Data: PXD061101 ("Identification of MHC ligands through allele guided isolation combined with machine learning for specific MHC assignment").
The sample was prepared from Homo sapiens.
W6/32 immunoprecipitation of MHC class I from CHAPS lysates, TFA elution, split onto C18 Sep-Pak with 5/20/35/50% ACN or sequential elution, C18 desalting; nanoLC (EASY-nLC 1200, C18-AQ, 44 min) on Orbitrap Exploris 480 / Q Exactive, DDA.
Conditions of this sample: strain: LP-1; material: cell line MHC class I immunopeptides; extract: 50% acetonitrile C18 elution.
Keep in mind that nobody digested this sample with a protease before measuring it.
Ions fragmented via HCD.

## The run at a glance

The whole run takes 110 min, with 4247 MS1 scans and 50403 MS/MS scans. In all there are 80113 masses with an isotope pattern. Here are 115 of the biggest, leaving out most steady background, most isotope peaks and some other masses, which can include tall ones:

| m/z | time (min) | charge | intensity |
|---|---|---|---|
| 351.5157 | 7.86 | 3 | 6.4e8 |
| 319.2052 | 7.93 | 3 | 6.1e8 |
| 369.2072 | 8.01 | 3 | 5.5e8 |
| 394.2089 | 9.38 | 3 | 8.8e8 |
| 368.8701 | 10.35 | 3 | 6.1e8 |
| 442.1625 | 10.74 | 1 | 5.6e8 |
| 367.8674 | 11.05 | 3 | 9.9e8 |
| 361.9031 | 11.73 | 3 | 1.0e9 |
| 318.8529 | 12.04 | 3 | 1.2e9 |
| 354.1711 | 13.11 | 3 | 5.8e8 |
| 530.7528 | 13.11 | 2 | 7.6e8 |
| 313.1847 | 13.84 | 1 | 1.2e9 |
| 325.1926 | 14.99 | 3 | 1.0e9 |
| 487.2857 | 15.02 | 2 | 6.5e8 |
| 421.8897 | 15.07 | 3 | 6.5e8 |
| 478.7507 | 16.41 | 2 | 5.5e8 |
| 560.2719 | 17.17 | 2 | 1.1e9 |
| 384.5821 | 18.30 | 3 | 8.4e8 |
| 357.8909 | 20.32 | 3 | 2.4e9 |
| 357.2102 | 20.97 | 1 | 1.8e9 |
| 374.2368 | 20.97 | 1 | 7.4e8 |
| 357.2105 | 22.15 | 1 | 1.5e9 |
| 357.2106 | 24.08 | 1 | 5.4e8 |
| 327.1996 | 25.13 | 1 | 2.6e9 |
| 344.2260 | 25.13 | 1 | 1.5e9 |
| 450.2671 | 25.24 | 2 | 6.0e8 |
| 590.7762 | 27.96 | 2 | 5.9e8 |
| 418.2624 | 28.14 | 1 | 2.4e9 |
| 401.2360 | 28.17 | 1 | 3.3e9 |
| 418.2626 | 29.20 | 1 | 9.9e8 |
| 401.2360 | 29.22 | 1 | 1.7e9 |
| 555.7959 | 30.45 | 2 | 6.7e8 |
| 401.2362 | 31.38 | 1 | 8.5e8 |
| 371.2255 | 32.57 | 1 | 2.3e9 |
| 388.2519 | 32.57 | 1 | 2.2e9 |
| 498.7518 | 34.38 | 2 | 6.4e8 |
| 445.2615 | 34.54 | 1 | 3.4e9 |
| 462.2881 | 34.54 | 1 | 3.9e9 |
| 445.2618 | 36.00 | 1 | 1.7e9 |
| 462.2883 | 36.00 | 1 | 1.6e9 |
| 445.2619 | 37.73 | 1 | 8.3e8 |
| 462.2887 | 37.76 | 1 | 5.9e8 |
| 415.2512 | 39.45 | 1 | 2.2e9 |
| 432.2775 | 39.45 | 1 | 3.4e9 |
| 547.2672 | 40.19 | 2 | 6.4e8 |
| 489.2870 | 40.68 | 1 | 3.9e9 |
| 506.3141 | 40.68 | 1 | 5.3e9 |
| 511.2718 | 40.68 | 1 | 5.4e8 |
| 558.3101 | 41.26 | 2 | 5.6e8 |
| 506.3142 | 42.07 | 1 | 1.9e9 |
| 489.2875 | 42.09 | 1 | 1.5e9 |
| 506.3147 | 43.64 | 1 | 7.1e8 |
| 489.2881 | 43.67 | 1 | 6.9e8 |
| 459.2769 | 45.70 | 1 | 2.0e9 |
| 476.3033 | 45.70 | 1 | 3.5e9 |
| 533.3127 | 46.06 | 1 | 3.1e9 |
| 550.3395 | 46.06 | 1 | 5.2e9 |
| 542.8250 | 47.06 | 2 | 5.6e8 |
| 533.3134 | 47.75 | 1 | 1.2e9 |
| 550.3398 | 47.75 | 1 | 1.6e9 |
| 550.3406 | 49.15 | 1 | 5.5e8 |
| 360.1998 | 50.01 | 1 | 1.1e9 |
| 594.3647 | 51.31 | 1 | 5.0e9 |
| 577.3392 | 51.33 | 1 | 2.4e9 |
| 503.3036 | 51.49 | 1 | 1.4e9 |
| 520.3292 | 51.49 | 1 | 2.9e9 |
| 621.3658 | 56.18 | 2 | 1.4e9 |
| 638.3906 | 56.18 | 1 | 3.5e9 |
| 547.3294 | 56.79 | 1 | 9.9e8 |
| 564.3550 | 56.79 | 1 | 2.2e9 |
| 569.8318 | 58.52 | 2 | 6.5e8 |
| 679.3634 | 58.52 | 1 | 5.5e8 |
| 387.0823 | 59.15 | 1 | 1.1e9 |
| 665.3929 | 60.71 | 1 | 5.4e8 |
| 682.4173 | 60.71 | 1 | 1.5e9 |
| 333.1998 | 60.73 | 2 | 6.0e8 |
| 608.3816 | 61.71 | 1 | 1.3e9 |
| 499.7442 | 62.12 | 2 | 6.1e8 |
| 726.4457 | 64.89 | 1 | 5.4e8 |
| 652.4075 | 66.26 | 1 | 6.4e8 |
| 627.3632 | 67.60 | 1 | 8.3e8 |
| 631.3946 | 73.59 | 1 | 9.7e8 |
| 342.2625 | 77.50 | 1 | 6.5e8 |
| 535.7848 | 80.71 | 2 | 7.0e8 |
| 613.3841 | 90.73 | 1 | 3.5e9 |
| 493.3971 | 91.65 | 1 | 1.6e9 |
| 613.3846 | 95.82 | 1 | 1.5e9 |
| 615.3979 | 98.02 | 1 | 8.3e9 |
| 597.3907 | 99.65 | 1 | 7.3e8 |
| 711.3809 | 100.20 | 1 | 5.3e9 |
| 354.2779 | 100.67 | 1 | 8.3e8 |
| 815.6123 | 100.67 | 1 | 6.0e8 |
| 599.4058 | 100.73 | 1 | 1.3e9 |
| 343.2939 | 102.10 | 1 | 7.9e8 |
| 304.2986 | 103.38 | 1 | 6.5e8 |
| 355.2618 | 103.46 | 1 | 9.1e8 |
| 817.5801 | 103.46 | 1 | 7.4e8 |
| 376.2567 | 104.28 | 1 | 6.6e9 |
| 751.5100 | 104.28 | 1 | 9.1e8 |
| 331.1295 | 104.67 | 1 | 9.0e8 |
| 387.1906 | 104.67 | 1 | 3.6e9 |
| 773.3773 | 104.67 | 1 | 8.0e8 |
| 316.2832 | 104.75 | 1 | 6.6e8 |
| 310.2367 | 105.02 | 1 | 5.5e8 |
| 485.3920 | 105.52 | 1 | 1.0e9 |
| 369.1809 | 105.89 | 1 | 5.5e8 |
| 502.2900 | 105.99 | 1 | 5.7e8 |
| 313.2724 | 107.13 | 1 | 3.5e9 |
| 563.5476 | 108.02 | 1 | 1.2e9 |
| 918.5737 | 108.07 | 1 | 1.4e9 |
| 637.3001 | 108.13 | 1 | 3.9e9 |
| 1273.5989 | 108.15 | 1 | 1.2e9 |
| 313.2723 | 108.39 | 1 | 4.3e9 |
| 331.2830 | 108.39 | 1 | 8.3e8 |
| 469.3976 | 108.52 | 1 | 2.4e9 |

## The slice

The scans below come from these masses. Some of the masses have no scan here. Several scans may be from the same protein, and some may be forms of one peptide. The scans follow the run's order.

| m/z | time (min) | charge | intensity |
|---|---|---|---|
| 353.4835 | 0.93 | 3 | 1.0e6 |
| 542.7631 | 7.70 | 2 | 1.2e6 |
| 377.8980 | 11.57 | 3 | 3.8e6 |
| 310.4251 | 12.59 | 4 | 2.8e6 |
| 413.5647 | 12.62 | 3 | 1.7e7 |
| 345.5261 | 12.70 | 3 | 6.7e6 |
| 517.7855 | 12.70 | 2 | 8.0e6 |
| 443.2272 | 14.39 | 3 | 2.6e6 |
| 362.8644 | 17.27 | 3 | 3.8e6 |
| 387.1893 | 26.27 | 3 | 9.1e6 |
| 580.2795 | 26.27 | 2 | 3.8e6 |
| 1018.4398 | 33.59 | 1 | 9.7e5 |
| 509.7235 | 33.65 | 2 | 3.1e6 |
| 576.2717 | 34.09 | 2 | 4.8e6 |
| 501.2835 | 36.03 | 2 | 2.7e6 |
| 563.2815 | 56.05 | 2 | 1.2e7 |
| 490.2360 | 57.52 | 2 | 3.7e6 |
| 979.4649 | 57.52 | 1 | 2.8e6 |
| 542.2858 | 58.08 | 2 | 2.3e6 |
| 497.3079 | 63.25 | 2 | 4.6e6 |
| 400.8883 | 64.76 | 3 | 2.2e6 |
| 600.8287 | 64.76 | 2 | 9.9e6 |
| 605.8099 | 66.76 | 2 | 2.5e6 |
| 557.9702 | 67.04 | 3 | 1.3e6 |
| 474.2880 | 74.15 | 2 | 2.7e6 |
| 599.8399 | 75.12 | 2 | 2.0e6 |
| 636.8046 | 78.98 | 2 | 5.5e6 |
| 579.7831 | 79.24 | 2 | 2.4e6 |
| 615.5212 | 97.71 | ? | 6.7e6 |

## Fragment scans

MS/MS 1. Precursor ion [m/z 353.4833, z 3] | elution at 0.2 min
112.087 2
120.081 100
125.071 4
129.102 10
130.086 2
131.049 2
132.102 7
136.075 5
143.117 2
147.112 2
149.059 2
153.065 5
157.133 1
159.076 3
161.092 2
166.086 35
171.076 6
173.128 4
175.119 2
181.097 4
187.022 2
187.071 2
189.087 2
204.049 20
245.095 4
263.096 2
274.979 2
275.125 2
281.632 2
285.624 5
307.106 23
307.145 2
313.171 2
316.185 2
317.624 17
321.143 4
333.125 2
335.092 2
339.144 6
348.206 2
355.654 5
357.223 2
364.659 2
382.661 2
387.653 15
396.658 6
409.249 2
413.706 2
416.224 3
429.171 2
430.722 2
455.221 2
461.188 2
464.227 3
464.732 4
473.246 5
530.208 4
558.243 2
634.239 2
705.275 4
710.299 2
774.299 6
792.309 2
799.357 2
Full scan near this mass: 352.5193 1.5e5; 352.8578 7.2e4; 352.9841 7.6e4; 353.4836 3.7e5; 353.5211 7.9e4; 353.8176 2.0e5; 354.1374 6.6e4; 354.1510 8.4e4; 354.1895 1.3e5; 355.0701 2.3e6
Interpreted peaks:
166.086 → y1
339.144 → y6^2
245.095 → b2
634.239 → b5
317.624 → b5^2
705.275 → b6
792.309 → b7
396.658 → b7^2
181.097 → b2-CH4SO
774.299 → b7-H2O
387.653 → b7-H2O^2
159.076 → internal-AS
161.092 → internal-ST-CO
171.076 → internal-ST-H2O
187.071 → internal-DA
189.087 → internal-ST
275.125 → internal-HH
461.188 → internal-HHDA
558.243 → internal-PHHDA
120.081 → F immonium
Match: M[Oxidation]PHHDASTF, secure, 99%
Protein: Procollagen-lysine,2-oxoglutarate 5-dioxygenase 1 (PLOD1, Q02809)

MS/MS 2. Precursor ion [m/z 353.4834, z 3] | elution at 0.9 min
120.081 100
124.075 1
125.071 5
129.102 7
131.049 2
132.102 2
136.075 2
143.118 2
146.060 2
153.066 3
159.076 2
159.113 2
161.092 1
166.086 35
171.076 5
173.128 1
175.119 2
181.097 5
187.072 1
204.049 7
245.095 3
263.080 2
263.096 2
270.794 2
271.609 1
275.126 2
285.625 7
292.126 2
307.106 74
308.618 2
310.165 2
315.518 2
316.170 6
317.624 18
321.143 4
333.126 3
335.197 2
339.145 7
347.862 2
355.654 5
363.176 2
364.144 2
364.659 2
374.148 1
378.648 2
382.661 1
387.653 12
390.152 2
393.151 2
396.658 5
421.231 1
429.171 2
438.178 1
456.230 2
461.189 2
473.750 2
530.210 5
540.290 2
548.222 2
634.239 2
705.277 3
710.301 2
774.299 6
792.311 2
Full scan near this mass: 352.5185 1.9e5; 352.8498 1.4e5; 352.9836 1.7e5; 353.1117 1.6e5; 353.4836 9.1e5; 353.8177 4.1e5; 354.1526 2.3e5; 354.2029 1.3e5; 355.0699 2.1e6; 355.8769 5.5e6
Same precursor as scan 1. The peaks in common include scan 1's b2, b5, b5^2, b6, b7, b7^2, y1 and y6^2.
Interpreted peaks:
166.086 → y1
339.145 → y6^2
245.095 → b2
634.239 → b5
317.624 → b5^2
705.277 → b6
792.311 → b7
396.658 → b7^2
181.097 → b2-CH4SO
364.144 → b3-H2O
308.618 → b5-H2O^2
774.299 → b7-H2O
387.653 → b7-H2O^2
438.178 → b8-H2O^2
159.076 → internal-AS
187.072 → internal-DA
275.126 → internal-HH
390.152 → internal-HHD
461.189 → internal-HHDA
120.081 → F immonium
Match: M[Oxidation]PHHDASTF, secure, 99%
Protein: Procollagen-lysine,2-oxoglutarate 5-dioxygenase 1 (PLOD1, Q02809)

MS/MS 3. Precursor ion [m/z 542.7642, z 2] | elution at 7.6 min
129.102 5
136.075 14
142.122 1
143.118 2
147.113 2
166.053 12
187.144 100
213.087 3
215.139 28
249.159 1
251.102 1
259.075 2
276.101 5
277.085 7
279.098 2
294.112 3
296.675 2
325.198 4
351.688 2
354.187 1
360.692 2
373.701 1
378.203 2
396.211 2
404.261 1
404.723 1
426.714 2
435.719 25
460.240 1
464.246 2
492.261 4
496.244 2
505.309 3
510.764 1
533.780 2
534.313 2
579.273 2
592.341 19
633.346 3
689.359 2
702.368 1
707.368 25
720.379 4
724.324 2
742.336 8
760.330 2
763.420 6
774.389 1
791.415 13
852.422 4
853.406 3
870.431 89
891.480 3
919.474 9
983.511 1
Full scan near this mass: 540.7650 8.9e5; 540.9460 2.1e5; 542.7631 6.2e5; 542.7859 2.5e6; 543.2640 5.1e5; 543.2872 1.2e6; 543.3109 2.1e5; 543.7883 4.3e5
Interpreted peaks:
166.053 → y1
294.112 → y2
760.330 → y7
325.198 → b3
633.346 → b6
720.379 → b7
360.692 → b7^2
791.415 → b8
396.211 → b8^2
919.474 → b9
460.240 → b9^2
276.101 → y2-H2O
277.085 → y2-NH3
702.368 → b7-H2O
351.688 → b7-H2O^2
774.389 → b8-NH3
763.420 → a8
891.480 → a9
510.764 → prec-CH4SO^2
Match: APRPPNSAQM[Oxidation], probable, 90%
Protein: Oxysterol-binding protein-related protein 1 (OSBPL1A, Q9BXW6)

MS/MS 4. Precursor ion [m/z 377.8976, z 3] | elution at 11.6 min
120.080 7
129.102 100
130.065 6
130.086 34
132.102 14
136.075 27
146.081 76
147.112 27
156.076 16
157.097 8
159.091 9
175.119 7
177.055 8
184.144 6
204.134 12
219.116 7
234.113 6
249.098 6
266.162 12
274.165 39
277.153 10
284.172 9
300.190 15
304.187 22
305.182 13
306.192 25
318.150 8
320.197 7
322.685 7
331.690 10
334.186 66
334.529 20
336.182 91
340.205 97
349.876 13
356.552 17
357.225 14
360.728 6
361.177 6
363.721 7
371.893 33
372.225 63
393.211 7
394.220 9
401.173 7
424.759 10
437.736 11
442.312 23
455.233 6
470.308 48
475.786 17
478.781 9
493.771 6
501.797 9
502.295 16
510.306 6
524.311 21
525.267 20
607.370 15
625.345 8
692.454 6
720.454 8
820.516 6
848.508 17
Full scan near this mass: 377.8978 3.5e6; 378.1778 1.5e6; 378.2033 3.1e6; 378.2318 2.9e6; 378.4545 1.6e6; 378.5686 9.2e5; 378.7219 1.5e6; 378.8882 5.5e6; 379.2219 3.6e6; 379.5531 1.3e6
Interpreted peaks:
147.112 → y1
284.172 → y2
331.690 → y5^2
357.225 → b3
470.308 → b4
607.370 → b5
304.187 → b5^2
720.454 → b6
360.728 → b6^2
848.508 → b7
424.759 → b7^2
129.102 → y1-H2O
130.086 → y1-NH3
266.162 → y2-H2O
394.220 → y3-H2O
442.312 → a4
692.454 → a6
820.516 → a7
371.893 → prec-H2O^3
372.225 → prec-NH3^3
Match: RLSIHLQHK, secure, 99%
Protein: Condensin-2 complex subunit G2 (NCAPG2, Q86XI2)

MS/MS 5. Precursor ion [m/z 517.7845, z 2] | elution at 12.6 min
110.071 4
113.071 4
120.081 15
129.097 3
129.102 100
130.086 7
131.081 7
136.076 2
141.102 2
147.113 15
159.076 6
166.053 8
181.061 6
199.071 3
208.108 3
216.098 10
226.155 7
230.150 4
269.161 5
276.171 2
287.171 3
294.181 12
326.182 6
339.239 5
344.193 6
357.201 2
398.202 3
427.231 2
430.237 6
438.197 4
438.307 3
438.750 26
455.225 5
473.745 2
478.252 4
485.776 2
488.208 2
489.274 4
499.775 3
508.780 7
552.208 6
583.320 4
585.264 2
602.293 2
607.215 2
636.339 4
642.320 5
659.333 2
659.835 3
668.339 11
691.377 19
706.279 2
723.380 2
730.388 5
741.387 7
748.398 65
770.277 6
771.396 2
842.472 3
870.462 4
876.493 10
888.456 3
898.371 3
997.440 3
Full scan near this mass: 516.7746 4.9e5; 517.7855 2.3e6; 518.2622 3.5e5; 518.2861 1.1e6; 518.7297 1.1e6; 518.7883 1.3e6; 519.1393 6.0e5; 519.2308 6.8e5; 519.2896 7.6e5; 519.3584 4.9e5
Interpreted peaks:
147.113 → y1
294.181 → y2
691.377 → y6
748.398 → y7
876.493 → y8
438.750 → y8^2
489.274 → y9^2
159.076 → b2
287.171 → b3
344.193 → b4
642.320 → b7
741.387 → b8
888.456 → b9
129.102 → y1-H2O
130.086 → y1-NH3
276.171 → y2-H2O
730.388 → y7-H2O
430.237 → y8-NH3^2
269.161 → b3-H2O
326.182 → b4-H2O
723.380 → b8-H2O
131.081 → a2
508.780 → prec-H2O^2
230.150 → internal-TK
398.202 → internal-PSNV
120.081 → F immonium
Match: GTKGPSNVFK, secure, 99%
Protein: Exosome RNA helicase MTR4 (MTREX, P42285)

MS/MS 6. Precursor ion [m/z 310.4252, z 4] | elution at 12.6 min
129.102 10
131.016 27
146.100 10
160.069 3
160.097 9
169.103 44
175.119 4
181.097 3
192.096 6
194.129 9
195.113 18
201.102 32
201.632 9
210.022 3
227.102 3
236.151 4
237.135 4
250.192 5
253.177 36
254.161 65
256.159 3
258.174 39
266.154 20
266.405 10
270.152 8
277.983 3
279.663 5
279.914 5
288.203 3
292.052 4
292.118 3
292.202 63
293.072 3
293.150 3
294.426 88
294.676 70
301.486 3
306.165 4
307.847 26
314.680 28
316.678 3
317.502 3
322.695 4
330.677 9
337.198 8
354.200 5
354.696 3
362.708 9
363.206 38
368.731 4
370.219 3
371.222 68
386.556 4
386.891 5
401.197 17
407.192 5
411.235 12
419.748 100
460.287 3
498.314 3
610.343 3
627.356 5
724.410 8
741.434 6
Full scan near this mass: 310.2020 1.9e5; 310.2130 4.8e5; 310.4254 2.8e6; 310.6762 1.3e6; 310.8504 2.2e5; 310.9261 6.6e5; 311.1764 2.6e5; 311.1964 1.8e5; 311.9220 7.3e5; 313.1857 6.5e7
Interpreted peaks:
288.203 → y2
258.174 → y4^2
322.695 → y5^2
741.434 → y6
371.222 → y6^2
419.748 → y7^2
254.161 → b2
401.197 → b3
201.102 → b3^2
498.314 → y4-NH3
627.356 → y5-NH3
724.410 → y6-NH3
362.708 → y6-NH3^2
411.235 → y7-NH3^2
236.151 → b2-H2O
237.135 → b2-NH3
337.198 → b3-CH4SO
192.096 → b3-H2O^2
294.426 → prec-CH4SO^4
306.165 → prec-NH3^4
610.343 → internal-PEARR
294.676 → prec-CH4SO^4 isotope
Match: RPM[Oxidation]PPEARRL, secure, 99%
Protein: BCL-6 corepressor (BCOR, Q6W2J9)

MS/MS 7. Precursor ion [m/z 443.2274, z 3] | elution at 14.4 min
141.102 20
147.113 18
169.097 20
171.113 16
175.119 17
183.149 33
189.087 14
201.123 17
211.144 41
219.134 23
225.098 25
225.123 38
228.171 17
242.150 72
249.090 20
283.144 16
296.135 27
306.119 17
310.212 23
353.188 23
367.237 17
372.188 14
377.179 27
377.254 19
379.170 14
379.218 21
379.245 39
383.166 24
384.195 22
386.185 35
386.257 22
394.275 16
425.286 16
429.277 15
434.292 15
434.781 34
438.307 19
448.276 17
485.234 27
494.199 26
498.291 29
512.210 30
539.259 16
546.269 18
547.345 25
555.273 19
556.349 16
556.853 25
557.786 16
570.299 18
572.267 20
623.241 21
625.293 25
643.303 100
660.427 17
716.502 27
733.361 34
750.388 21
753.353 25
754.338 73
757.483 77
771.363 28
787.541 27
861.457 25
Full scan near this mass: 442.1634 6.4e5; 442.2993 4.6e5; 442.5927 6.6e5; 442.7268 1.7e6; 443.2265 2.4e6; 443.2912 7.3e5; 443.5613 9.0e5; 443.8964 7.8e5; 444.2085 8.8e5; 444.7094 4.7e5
Interpreted peaks:
219.134 → y2
570.299 → b5
733.361 → b6
861.457 → b7
555.273 → b9^2
201.123 → y2-H2O
546.269 → b9-H2O^2
171.113 → a2
Match: TPRNTYKM[Oxidation]TSL, probable, 90%
Protein: Proliferation marker protein Ki-67 (MKI67, P46013)

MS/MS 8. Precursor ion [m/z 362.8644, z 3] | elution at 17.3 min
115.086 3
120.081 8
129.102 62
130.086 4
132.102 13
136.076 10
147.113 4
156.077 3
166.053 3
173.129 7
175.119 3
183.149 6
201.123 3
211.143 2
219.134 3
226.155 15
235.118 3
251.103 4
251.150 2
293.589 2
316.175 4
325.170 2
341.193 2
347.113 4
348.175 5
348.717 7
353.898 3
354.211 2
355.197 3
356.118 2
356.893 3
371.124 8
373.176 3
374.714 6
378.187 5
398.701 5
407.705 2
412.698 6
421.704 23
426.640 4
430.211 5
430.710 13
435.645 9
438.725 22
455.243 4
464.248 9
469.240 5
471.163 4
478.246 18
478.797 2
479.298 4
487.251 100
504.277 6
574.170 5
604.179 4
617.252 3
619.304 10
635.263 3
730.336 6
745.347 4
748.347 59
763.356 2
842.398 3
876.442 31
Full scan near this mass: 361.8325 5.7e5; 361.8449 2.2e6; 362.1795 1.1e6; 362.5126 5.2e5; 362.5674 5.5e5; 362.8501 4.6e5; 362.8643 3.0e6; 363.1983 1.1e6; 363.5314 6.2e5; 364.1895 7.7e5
Interpreted peaks:
132.102 → y1
219.134 → y2
348.175 → y3
504.277 → y4
619.304 → y5
748.347 → y6
876.442 → y7
438.725 → y7^2
487.251 → y8^2
325.170 → y8^3
211.143 → b2
478.246 → b8^2
201.123 → y2-H2O
730.336 → y6-H2O
430.211 → y7-NH3^2
469.240 → b8-H2O^2
183.149 → a2
226.155 → internal-PK
355.197 → internal-PKE
Match: LPKEDRESL, secure, 99%
Protein: Lysophosphatidic acid phosphatase type 6 (ACP6, Q9NPH0)

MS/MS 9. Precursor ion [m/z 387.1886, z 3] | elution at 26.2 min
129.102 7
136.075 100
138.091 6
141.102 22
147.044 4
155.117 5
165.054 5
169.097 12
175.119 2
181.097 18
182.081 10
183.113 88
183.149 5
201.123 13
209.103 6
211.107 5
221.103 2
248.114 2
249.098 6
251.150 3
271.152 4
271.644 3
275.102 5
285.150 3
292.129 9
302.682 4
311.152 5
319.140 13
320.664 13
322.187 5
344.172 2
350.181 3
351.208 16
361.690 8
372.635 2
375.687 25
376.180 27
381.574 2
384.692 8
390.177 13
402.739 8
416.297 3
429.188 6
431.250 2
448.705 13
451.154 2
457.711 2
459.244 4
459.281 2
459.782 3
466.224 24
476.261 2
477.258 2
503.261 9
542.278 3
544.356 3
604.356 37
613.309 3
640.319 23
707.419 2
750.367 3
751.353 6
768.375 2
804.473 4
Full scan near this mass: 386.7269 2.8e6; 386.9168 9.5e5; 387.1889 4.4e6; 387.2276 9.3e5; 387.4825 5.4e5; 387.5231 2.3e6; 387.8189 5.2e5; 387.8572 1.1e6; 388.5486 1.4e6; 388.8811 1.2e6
Interpreted peaks:
182.081 → y1
319.140 → y2
390.177 → y3
503.261 → y4
640.319 → y5
320.664 → y5^2
768.375 → y6
384.692 → y6^2
466.224 → y7^2
311.152 → y7^3
344.172 → y8^3
751.353 → y6-NH3
376.180 → y6-NH3^2
457.711 → y7-NH3^2
211.107 → b2-H2O
201.123 → a2
209.103 → internal-AH
251.150 → internal-HL
292.129 → internal-YQ
322.187 → internal-HLA
429.188 → internal-YQH
459.244 → internal-HLAH
136.075 → Y immonium
Match: EVYQHLAHY, secure, 99%
Protein: E3 ubiquitin-protein ligase UBR2 (UBR2, Q8IWV8)

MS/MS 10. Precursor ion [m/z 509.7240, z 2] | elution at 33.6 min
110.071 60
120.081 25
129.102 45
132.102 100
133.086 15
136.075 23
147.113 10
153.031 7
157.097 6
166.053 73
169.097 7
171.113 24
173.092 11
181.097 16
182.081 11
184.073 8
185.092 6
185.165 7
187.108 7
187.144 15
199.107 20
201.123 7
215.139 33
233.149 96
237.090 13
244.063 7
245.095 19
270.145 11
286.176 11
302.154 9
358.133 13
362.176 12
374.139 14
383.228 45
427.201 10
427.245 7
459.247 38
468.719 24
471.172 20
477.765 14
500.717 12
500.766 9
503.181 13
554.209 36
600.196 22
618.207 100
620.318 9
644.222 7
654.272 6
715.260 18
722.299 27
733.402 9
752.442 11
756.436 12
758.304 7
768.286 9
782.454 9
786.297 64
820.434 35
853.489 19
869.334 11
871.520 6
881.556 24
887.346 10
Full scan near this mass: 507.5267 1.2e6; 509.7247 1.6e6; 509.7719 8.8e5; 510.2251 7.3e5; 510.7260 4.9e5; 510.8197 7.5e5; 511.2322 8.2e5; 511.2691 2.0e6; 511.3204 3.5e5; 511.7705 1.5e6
Interpreted peaks:
132.102 → y1
233.149 → y2
245.095 → b2
374.139 → b3
503.181 → b4
618.207 → b5
715.260 → b6
786.297 → b7
887.346 → b8
215.139 → y2-H2O
286.176 → y3-H2O
383.228 → y4-H2O
181.097 → b2-CH4SO
554.209 → b5-CH4SO
600.196 → b5-H2O
722.299 → b7-CH4SO
768.286 → b7-H2O
869.334 → b8-H2O
758.304 → a7
500.717 → prec-H2O^2
169.097 → internal-PA
173.092 → internal-AT
270.145 → internal-PAT
471.172 → internal-PEED
Match: M[Oxidation]PEEDPATL, secure, 98%
Protein: Protein HIDE1 (HIDE1, A8MVS5)

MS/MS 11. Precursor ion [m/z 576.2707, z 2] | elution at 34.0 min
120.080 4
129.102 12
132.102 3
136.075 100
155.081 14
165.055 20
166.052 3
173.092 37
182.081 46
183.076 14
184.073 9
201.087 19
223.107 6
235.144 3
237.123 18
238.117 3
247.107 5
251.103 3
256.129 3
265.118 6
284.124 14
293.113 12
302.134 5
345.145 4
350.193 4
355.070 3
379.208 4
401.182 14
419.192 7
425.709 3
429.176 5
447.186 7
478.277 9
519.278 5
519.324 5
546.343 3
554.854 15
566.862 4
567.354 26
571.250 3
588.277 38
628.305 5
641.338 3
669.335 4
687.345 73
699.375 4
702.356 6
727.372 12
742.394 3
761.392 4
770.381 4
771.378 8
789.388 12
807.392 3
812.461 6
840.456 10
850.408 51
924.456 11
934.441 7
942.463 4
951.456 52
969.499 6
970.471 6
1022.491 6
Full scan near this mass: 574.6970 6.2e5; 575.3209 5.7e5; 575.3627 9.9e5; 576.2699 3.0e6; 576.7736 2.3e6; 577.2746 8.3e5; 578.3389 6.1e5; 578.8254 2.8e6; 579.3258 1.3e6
Interpreted peaks:
182.081 → y1
345.145 → y2
588.277 → y4
687.345 → y5
850.408 → y6
425.709 → y6^2
951.456 → y7
1022.491 → y8
201.087 → b2
302.134 → b3
807.392 → b7
571.250 → y4-NH3
669.335 → y5-H2O
183.076 → b2-H2O
284.124 → b3-H2O
447.186 → b4-H2O
702.356 → b6-H2O
789.388 → b7-H2O
173.092 → a2
223.107 → internal-SY-CO
237.123 → internal-TY-CO
247.107 → internal-TY-H2O
251.103 → internal-SY
265.118 → internal-TY
136.075 → Y immonium
Match: EATYVRSYY, secure, 99%
Protein: Pleckstrin homology domain-containing family B member 1 (PLEKHB1, Q9UF11)

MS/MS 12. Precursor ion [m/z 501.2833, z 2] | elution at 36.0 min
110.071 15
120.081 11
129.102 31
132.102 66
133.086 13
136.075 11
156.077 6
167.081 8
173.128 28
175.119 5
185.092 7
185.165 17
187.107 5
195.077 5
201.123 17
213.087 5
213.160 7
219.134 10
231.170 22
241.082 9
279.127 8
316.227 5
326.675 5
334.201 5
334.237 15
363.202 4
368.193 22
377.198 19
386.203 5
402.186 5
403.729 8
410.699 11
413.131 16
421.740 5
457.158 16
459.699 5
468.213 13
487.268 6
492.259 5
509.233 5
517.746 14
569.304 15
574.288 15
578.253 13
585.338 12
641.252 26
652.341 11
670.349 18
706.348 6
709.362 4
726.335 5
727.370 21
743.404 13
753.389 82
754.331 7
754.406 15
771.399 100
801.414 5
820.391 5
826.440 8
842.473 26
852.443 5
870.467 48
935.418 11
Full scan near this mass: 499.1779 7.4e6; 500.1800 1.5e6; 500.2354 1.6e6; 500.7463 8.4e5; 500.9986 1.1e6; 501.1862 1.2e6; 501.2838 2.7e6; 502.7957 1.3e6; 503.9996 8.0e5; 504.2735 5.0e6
Interpreted peaks:
132.102 → y1
231.170 → y2
185.092 → b2
569.304 → b5
670.349 → b6
771.399 → b7
386.203 → b7^2
870.467 → b8
213.160 → y2-H2O
167.081 → b2-H2O
652.341 → b6-H2O
326.675 → b6-H2O^2
753.389 → b7-H2O
377.198 → b7-H2O^2
743.404 → a7
842.473 → a8
173.128 → internal-VT-CO
201.123 → internal-VT
Match: SPREVTTVL, secure, 99%
Protein: Discoidin, CUB and LCCL domain-containing protein 2 (DCBLD2, Q96PD2)

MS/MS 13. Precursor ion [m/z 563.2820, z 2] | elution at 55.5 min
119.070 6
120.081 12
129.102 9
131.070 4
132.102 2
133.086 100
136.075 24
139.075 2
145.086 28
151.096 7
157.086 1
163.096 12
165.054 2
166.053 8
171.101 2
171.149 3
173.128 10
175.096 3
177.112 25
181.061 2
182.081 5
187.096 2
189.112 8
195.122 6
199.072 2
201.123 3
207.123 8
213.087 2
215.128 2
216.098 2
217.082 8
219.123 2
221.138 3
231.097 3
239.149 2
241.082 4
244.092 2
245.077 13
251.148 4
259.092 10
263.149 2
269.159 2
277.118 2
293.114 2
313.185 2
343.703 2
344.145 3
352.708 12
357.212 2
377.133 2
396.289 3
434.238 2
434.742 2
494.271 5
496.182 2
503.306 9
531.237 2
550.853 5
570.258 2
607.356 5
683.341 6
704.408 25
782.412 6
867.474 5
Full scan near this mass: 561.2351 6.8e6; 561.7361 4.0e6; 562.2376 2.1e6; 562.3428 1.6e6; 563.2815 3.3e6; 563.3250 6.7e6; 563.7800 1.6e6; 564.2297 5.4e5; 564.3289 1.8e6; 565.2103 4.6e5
Interpreted peaks:
494.271 → y4
607.356 → y5
704.408 → y6
352.708 → y6^2
867.474 → y7
434.238 → y7^2
259.092 → b2
343.703 → y6-H2O^2
241.082 → b2-H2O
231.097 → a2
120.081 → F immonium
136.075 → Y immonium
434.742 → y7^2 isotope
Match: EEYPLTRAF, probable, 85%
Protein: Nuclear pore complex protein Nup205 (NUP205, Q92621)

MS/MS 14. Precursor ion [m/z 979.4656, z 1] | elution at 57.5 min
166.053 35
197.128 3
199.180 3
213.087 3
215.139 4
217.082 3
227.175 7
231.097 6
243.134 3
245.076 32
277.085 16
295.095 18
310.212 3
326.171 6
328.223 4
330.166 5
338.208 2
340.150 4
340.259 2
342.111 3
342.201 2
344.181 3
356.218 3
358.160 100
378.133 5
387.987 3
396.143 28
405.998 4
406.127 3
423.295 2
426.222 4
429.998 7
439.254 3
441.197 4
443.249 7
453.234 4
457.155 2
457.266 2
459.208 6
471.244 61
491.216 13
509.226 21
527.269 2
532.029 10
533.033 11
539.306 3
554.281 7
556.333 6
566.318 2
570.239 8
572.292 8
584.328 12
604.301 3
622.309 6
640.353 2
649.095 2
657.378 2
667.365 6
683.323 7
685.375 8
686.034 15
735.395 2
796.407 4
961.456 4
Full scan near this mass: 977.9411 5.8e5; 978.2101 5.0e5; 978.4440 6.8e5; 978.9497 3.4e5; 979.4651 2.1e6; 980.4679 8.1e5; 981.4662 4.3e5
Interpreted peaks:
166.053 → y1
295.095 → y2
396.143 → y3
509.226 → y4
622.309 → y5
735.395 → y6
245.076 → b2
358.160 → b3
471.244 → b4
584.328 → b5
685.375 → b6
231.097 → y2-CH4SO
277.085 → y2-H2O
378.133 → y3-H2O
491.216 → y4-H2O
604.301 → y5-H2O
453.234 → b4-H2O
566.318 → b5-H2O
667.365 → b6-H2O
796.407 → b7-H2O
217.082 → a2
330.166 → a3
443.249 → a4
556.333 → a5
657.378 → a6
961.456 → prec-H2O
197.128 → internal-LT-H2O
199.180 → internal-LL-CO
215.139 → internal-LT
227.175 → internal-LL
243.134 → internal-EL
310.212 → internal-LLT-H2O
326.171 → internal-LTE-H2O
328.223 → internal-LLT
338.208 → internal-ELL-H2O
340.259 → internal-LLL
344.181 → internal-LTE
356.218 → internal-ELL
457.266 → internal-LLTE
Match: DELLLTEM[Oxidation], secure, 99%
Protein: Exosome RNA helicase MTR4 (MTREX, P42285)

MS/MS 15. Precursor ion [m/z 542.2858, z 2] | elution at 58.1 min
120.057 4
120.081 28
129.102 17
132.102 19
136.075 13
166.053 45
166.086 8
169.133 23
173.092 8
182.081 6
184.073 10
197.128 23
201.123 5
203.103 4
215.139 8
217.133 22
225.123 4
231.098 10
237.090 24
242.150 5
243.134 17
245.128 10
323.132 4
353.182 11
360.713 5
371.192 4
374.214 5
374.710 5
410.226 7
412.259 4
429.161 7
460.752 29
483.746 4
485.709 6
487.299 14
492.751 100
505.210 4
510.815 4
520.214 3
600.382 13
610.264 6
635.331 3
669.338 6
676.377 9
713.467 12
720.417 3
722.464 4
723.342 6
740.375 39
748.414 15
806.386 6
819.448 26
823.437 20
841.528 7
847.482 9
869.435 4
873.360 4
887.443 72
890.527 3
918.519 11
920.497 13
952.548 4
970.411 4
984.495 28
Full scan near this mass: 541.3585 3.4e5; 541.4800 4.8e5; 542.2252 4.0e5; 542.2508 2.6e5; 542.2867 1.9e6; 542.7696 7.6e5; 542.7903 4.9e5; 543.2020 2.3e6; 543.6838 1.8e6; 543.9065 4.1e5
Interpreted peaks:
166.053 → y1
237.090 → y2
669.338 → y5
740.375 → y6
887.443 → y7
984.495 → y8
492.751 → y8^2
197.128 → b2
847.482 → b7
918.519 → b8
173.092 → y2-CH4SO
676.377 → y6-CH4SO
723.342 → y6-NH3
920.497 → y8-CH4SO
460.752 → y8-CH4SO^2
169.133 → a2
890.527 → a8
217.133 → internal-PF-CO
245.128 → internal-PF
635.331 → internal-PFARY
748.414 → internal-PFARYL
120.081 → F immonium
136.075 → Y immonium
Match: VPFARYLAM[Oxidation], secure, 99%
Protein: Histidine--tRNA ligase, cytoplasmic (HARS1, P12081) (or a close relative)

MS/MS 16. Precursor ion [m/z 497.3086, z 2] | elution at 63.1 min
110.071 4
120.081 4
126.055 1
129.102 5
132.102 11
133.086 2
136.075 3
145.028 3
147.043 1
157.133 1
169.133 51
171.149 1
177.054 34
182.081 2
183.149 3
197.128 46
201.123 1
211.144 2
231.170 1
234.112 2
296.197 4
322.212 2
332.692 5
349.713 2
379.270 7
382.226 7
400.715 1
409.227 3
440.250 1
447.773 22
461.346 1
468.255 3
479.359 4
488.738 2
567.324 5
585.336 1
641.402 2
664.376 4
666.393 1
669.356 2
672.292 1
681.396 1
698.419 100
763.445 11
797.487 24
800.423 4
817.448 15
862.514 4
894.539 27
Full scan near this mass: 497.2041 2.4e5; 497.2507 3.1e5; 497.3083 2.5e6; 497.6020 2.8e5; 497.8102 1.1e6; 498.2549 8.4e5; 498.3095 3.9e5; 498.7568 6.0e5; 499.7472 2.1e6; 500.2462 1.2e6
Interpreted peaks:
132.102 → y1
231.170 → y2
698.419 → y6
349.713 → y6^2
797.487 → y7
894.539 → y8
447.773 → y8^2
197.128 → b2
296.197 → b3
763.445 → b7
382.226 → b7^2
862.514 → b8
681.396 → y6-NH3
169.133 → a2
468.255 → internal-PRVD
567.324 → internal-PRVDV
664.376 → internal-PVPRVD
Match: VPVPRVDVL, probable, 95%
Protein: Phosphoribosylformylglycinamidine synthase (PFAS, O15067)

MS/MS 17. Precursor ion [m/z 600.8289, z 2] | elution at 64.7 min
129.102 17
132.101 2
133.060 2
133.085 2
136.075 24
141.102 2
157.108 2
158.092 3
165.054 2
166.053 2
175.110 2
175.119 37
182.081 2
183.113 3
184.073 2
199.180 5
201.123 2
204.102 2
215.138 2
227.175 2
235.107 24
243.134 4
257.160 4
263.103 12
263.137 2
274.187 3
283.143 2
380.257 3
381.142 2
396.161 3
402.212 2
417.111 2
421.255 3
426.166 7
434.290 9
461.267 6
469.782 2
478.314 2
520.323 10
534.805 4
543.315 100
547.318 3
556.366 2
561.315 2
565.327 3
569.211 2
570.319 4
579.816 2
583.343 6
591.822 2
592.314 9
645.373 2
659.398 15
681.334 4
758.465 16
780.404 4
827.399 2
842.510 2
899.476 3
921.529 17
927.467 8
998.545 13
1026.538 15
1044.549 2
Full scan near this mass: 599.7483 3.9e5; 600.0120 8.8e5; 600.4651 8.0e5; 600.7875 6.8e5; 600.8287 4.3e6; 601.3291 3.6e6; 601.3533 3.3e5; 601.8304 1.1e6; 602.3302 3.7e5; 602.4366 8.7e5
Interpreted peaks:
175.119 → y1
274.187 → y2
421.255 → y3
520.323 → y4
469.782 → y7^2
543.315 → y8^2
263.103 → b2
426.166 → b3
681.334 → b5
780.404 → b6
927.467 → b7
1026.538 → b8
157.108 → y1-H2O
158.092 → y1-NH3
257.160 → y2-NH3
659.398 → y5-NH3
758.465 → y6-NH3
921.529 → y7-NH3
461.267 → y7-NH3^2
534.805 → y8-NH3^2
235.107 → a2
899.476 → a7
998.545 → a8
591.822 → prec-H2O^2
592.314 → prec-NH3^2
263.137 → internal-YV
136.075 → Y immonium
Match: DFYVRVFVR, secure, 99%
Protein: tRNA (guanine(26)-N(2))-dimethyltransferase (TRMT1, Q9NXH9)

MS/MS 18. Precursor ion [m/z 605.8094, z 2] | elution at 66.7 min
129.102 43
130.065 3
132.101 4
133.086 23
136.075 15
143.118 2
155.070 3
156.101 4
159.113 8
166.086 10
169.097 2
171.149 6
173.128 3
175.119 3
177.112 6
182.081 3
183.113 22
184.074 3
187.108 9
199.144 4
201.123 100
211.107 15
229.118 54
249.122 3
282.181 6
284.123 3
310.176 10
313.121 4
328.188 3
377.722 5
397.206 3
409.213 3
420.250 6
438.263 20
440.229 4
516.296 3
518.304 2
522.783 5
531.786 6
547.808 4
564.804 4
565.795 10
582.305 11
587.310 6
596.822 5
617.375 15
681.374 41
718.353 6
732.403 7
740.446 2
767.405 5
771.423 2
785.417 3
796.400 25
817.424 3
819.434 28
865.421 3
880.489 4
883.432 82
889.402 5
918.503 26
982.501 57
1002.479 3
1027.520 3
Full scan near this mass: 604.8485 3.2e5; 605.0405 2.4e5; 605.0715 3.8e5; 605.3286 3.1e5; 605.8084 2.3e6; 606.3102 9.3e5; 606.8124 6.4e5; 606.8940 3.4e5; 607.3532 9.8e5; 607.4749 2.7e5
Interpreted peaks:
166.086 → y1
313.121 → y2
582.305 → y4
681.374 → y5
796.400 → y6
883.432 → y7
982.501 → y8
229.118 → b2
328.188 → b3
785.417 → b7
249.122 → y2-CH4SO
518.304 → y4-CH4SO
617.375 → y5-CH4SO
732.403 → y6-CH4SO
819.434 → y7-CH4SO
865.421 → y7-H2O
918.503 → y8-CH4SO
211.107 → b2-H2O
310.176 → b3-H2O
397.206 → b4-H2O
767.405 → b7-H2O
880.489 → b8-H2O
1027.520 → b9-H2O
201.123 → a2
159.113 → internal-VS-CO
169.097 → internal-VS-H2O
171.149 → internal-VV-CO
187.108 → internal-VS
199.144 → internal-VV
516.296 → internal-VRLM[Oxidation]
Match: EVVSDVRLM[Oxidation]F, secure, 99%
Protein: Tripartite motif-containing protein 66 (TRIM66, O15016)

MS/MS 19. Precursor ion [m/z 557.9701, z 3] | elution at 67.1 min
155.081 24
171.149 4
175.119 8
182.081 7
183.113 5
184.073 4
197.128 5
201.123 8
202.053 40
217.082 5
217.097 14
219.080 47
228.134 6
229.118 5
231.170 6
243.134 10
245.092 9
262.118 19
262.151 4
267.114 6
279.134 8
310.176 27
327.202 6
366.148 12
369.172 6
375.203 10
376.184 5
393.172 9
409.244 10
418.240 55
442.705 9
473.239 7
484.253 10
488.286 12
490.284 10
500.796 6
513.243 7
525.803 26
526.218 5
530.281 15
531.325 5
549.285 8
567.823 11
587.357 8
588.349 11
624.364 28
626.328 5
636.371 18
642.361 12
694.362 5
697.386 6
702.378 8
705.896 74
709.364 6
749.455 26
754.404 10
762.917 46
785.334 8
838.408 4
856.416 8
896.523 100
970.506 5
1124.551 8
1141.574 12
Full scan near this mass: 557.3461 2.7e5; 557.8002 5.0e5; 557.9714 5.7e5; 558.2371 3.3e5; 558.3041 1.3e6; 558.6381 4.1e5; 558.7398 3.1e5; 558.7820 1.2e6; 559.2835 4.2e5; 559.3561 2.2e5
Interpreted peaks:
175.119 → y1
262.151 → y2
418.240 → y4
531.325 → y5
588.349 → y6
567.823 → y10^2
624.364 → y11^2
705.896 → y12^2
762.917 → y13^2
262.118 → b2
694.362 → b5
970.506 → b7
1141.574 → b9
697.386 → y12-NH3^2
754.404 → y13-NH3^2
245.092 → b2-NH3
1124.551 → b9-NH3
228.134 → internal-GIG
327.202 → internal-GIGV
Match: FNYLRIYNGIGVSR, secure, 99%
Protein: Discoidin, CUB and LCCL domain-containing protein 2 (DCBLD2, Q96PD2)

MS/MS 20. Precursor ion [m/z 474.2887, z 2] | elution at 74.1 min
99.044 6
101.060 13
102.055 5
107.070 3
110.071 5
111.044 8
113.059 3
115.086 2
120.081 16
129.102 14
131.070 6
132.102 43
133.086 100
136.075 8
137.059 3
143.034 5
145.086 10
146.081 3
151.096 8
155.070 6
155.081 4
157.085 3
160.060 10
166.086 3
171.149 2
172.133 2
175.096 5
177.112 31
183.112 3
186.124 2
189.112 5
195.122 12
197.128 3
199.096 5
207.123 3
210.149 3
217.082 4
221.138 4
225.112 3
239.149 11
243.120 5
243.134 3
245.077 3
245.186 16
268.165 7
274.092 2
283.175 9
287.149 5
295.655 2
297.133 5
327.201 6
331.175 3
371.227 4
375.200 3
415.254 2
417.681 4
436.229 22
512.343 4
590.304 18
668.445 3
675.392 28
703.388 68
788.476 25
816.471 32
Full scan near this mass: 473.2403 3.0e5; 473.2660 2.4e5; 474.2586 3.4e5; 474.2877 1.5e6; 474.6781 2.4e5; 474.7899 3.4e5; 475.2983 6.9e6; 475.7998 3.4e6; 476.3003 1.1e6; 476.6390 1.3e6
Interpreted peaks:
132.102 → y1
245.186 → y2
512.343 → y5
668.445 → y6
436.229 → b4
590.304 → b6
295.655 → b6^2
703.388 → b7
816.471 → b8
675.392 → a7
788.476 → a8
268.165 → internal-PGL
Match: [Gln->pyro-Glu]-QPARPGLLL, favoured, 75%
Protein: Phosphoribosylformylglycinamidine synthase (PFAS, O15067), if the peptide is right

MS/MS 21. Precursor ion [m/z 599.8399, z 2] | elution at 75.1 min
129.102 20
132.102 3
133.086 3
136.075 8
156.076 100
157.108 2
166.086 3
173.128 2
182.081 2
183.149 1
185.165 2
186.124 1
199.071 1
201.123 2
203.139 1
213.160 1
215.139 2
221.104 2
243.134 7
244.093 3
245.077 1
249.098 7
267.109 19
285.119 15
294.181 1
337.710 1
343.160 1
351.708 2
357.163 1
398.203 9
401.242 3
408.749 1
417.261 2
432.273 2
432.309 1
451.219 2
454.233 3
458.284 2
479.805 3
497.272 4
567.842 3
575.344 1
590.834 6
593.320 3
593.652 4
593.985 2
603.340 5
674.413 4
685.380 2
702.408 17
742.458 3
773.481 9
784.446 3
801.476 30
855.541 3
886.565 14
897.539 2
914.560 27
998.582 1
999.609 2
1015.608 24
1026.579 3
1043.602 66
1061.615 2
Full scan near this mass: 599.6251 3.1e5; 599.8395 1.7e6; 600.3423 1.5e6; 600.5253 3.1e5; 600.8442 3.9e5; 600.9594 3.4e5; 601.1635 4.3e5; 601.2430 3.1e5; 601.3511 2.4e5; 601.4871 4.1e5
Interpreted peaks:
156.076 → y1
285.119 → y2
398.203 → y3
497.272 → y4
417.261 → b3
603.340 → b4
702.408 → b5
351.708 → b5^2
801.476 → b6
401.242 → b6^2
914.560 → b7
1043.602 → b8
267.109 → y2-H2O
685.380 → b5-NH3
784.446 → b6-NH3
897.539 → b7-NH3
1026.579 → b8-NH3
575.344 → a4
674.413 → a5
773.481 → a6
886.565 → a7
1015.608 → a8
590.834 → prec-H2O^2
185.165 → internal-VL-CO
213.160 → internal-VL
215.139 → internal-LE-CO
243.134 → internal-LE
Match: RLFWVVLEH, secure, 99%
Protein: Oxysterol-binding protein-related protein 1 (OSBPL1A, Q9BXW6)

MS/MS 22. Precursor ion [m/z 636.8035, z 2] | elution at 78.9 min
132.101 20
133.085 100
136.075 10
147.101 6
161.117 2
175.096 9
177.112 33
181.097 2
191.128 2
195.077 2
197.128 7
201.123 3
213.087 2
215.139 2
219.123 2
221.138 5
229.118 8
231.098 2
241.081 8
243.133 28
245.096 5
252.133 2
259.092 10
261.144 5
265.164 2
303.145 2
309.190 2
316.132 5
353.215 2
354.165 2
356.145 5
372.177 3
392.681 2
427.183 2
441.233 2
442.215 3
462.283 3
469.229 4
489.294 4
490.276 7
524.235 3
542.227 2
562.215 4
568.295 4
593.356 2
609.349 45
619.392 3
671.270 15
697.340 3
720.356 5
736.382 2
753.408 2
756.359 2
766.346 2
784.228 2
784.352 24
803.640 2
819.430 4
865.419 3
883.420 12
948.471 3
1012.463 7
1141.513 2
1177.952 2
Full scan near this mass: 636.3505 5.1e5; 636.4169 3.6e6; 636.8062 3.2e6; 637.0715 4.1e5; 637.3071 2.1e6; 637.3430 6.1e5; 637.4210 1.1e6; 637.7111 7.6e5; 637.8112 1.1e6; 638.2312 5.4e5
Interpreted peaks:
132.101 → y1
261.144 → y2
245.096 → b2
316.132 → b3
542.227 → b5
671.270 → b6
784.352 → b7
883.420 → b8
1012.463 → b9
1141.513 → b10
243.133 → y2-H2O
372.177 → y3-H2O
181.097 → b2-CH4SO
252.133 → b3-CH4SO
720.356 → b7-CH4SO
766.346 → b7-H2O
865.419 → b8-H2O
948.471 → b9-CH4SO
756.359 → a7
356.145 → internal-PEE
427.183 → internal-APEE
469.229 → internal-PEEI
524.235 → internal-PAPEE
568.295 → internal-PEEIV
697.340 → internal-PEEIVE
Match: M[Oxidation]PAPEEIVEEL, secure, 99%
Protein: Proliferation marker protein Ki-67 (MKI67, P46013)

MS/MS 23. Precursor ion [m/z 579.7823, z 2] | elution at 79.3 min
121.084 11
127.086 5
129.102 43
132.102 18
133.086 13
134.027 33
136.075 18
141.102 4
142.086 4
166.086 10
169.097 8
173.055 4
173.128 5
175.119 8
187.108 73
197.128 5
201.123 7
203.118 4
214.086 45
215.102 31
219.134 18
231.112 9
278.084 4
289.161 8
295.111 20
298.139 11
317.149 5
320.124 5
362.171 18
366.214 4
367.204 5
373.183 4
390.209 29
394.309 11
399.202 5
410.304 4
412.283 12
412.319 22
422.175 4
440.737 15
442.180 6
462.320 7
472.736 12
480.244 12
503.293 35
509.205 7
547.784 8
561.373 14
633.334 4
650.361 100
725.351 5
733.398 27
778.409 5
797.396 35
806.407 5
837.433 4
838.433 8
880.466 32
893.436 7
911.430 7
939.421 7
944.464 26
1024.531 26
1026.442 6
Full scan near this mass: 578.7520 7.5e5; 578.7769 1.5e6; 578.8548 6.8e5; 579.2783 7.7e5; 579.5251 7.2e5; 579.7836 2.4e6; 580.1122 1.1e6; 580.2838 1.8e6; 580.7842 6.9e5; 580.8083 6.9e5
Interpreted peaks:
175.119 → y1
289.161 → y2
390.209 → y3
503.293 → y4
650.361 → y5
797.396 → y6
399.202 → y6^2
944.464 → y7
472.736 → y7^2
215.102 → b2
362.171 → b3
509.205 → b4
373.183 → y3-NH3
633.334 → y5-NH3
733.398 → y6-CH4SO
367.204 → y6-CH4SO^2
880.466 → y7-CH4SO
440.737 → y7-CH4SO^2
806.407 → b7-CH4SO
187.108 → a2
547.784 → prec-CH4SO^2
295.111 → internal-FM[Oxidation]
442.180 → internal-FM[Oxidation]F
Match: DVFM[Oxidation]FLTNR, secure, 99%
Protein: Procollagen-lysine,2-oxoglutarate 5-dioxygenase 1 (PLOD1, Q02809)

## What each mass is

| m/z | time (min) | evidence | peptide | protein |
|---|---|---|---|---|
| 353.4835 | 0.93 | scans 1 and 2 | M[Oxidation]PHHDASTF | PLOD1 |
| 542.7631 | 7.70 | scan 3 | APRPPNSAQM[Oxidation] | OSBPL1A |
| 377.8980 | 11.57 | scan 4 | RLSIHLQHK | NCAPG2 |
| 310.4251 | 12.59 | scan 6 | RPM[Oxidation]PPEARRL | BCOR |
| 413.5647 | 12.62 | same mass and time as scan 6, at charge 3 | RPM[Oxidation]PPEARRL | BCOR |
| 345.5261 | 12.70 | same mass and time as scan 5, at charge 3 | GTKGPSNVFK | MTREX |
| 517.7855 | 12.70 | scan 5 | GTKGPSNVFK | MTREX |
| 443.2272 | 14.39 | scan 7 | TPRNTYKM[Oxidation]TSL | MKI67 |
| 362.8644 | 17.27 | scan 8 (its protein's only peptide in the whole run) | LPKEDRESL | ACP6 (rests on one peptide) |
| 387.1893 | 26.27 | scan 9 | EVYQHLAHY | UBR2 |
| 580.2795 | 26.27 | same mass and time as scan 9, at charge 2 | EVYQHLAHY | UBR2 |
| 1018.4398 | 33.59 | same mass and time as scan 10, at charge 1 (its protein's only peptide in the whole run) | M[Oxidation]PEEDPATL | HIDE1 (rests on one peptide) |
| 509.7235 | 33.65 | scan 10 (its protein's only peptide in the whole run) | M[Oxidation]PEEDPATL | HIDE1 (rests on one peptide) |
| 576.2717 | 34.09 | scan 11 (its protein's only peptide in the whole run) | EATYVRSYY | PLEKHB1 (rests on one peptide) |
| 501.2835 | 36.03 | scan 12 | SPREVTTVL | DCBLD2 |
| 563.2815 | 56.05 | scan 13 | EEYPLTRAF | NUP205 |
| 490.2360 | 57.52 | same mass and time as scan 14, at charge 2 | DELLLTEM[Oxidation] | MTREX |
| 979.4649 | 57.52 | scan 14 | DELLLTEM[Oxidation] | MTREX |
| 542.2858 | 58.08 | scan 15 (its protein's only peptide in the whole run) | VPFARYLAM[Oxidation] | HARS1 (or a close relative) (rests on one peptide) |
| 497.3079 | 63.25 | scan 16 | VPVPRVDVL | PFAS |
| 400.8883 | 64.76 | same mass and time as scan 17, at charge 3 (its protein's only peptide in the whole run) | DFYVRVFVR | TRMT1 (rests on one peptide) |
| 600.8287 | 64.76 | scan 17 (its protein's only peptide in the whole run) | DFYVRVFVR | TRMT1 (rests on one peptide) |
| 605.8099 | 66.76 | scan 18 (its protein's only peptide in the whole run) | EVVSDVRLM[Oxidation]F | TRIM66 (rests on one peptide) |
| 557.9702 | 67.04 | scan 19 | FNYLRIYNGIGVSR | DCBLD2 |
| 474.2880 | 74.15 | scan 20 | [Gln->pyro-Glu]-QPARPGLLL (uncertain) | PFAS, if the peptide is right |
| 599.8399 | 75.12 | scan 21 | RLFWVVLEH | OSBPL1A |
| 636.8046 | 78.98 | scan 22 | M[Oxidation]PAPEEIVEEL | MKI67 |
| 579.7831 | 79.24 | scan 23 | DVFM[Oxidation]FLTNR | PLOD1 |
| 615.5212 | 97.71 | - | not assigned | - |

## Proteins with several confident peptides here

- Scans 1, 2 and 23: 2 peptides of Procollagen-lysine,2-oxoglutarate 5-dioxygenase 1 (PLOD1, Q02809). These scans cover residues 491-499 and 654-662 of its 727 residues.
- Scans 3 and 21: 2 peptides of Oxysterol-binding protein-related protein 1 (OSBPL1A, Q9BXW6). These scans cover residues 252-260 and 837-846 of its 950 residues.
- Scans 5 and 14: 2 peptides of Exosome RNA helicase MTR4 (MTREX, P42285). These scans cover residues 367-376 and 884-891 of its 1042 residues.
- Scans 7 and 22: 2 peptides of Proliferation marker protein Ki-67 (MKI67, P46013). These scans cover residues 844-854 and 3015-3025 of its 3256 residues.
- Scans 12 and 19: 2 peptides of Discoidin, CUB and LCCL domain-containing protein 2 (DCBLD2, Q96PD2). These scans cover residues 128-141 and 606-614 of its 775 residues.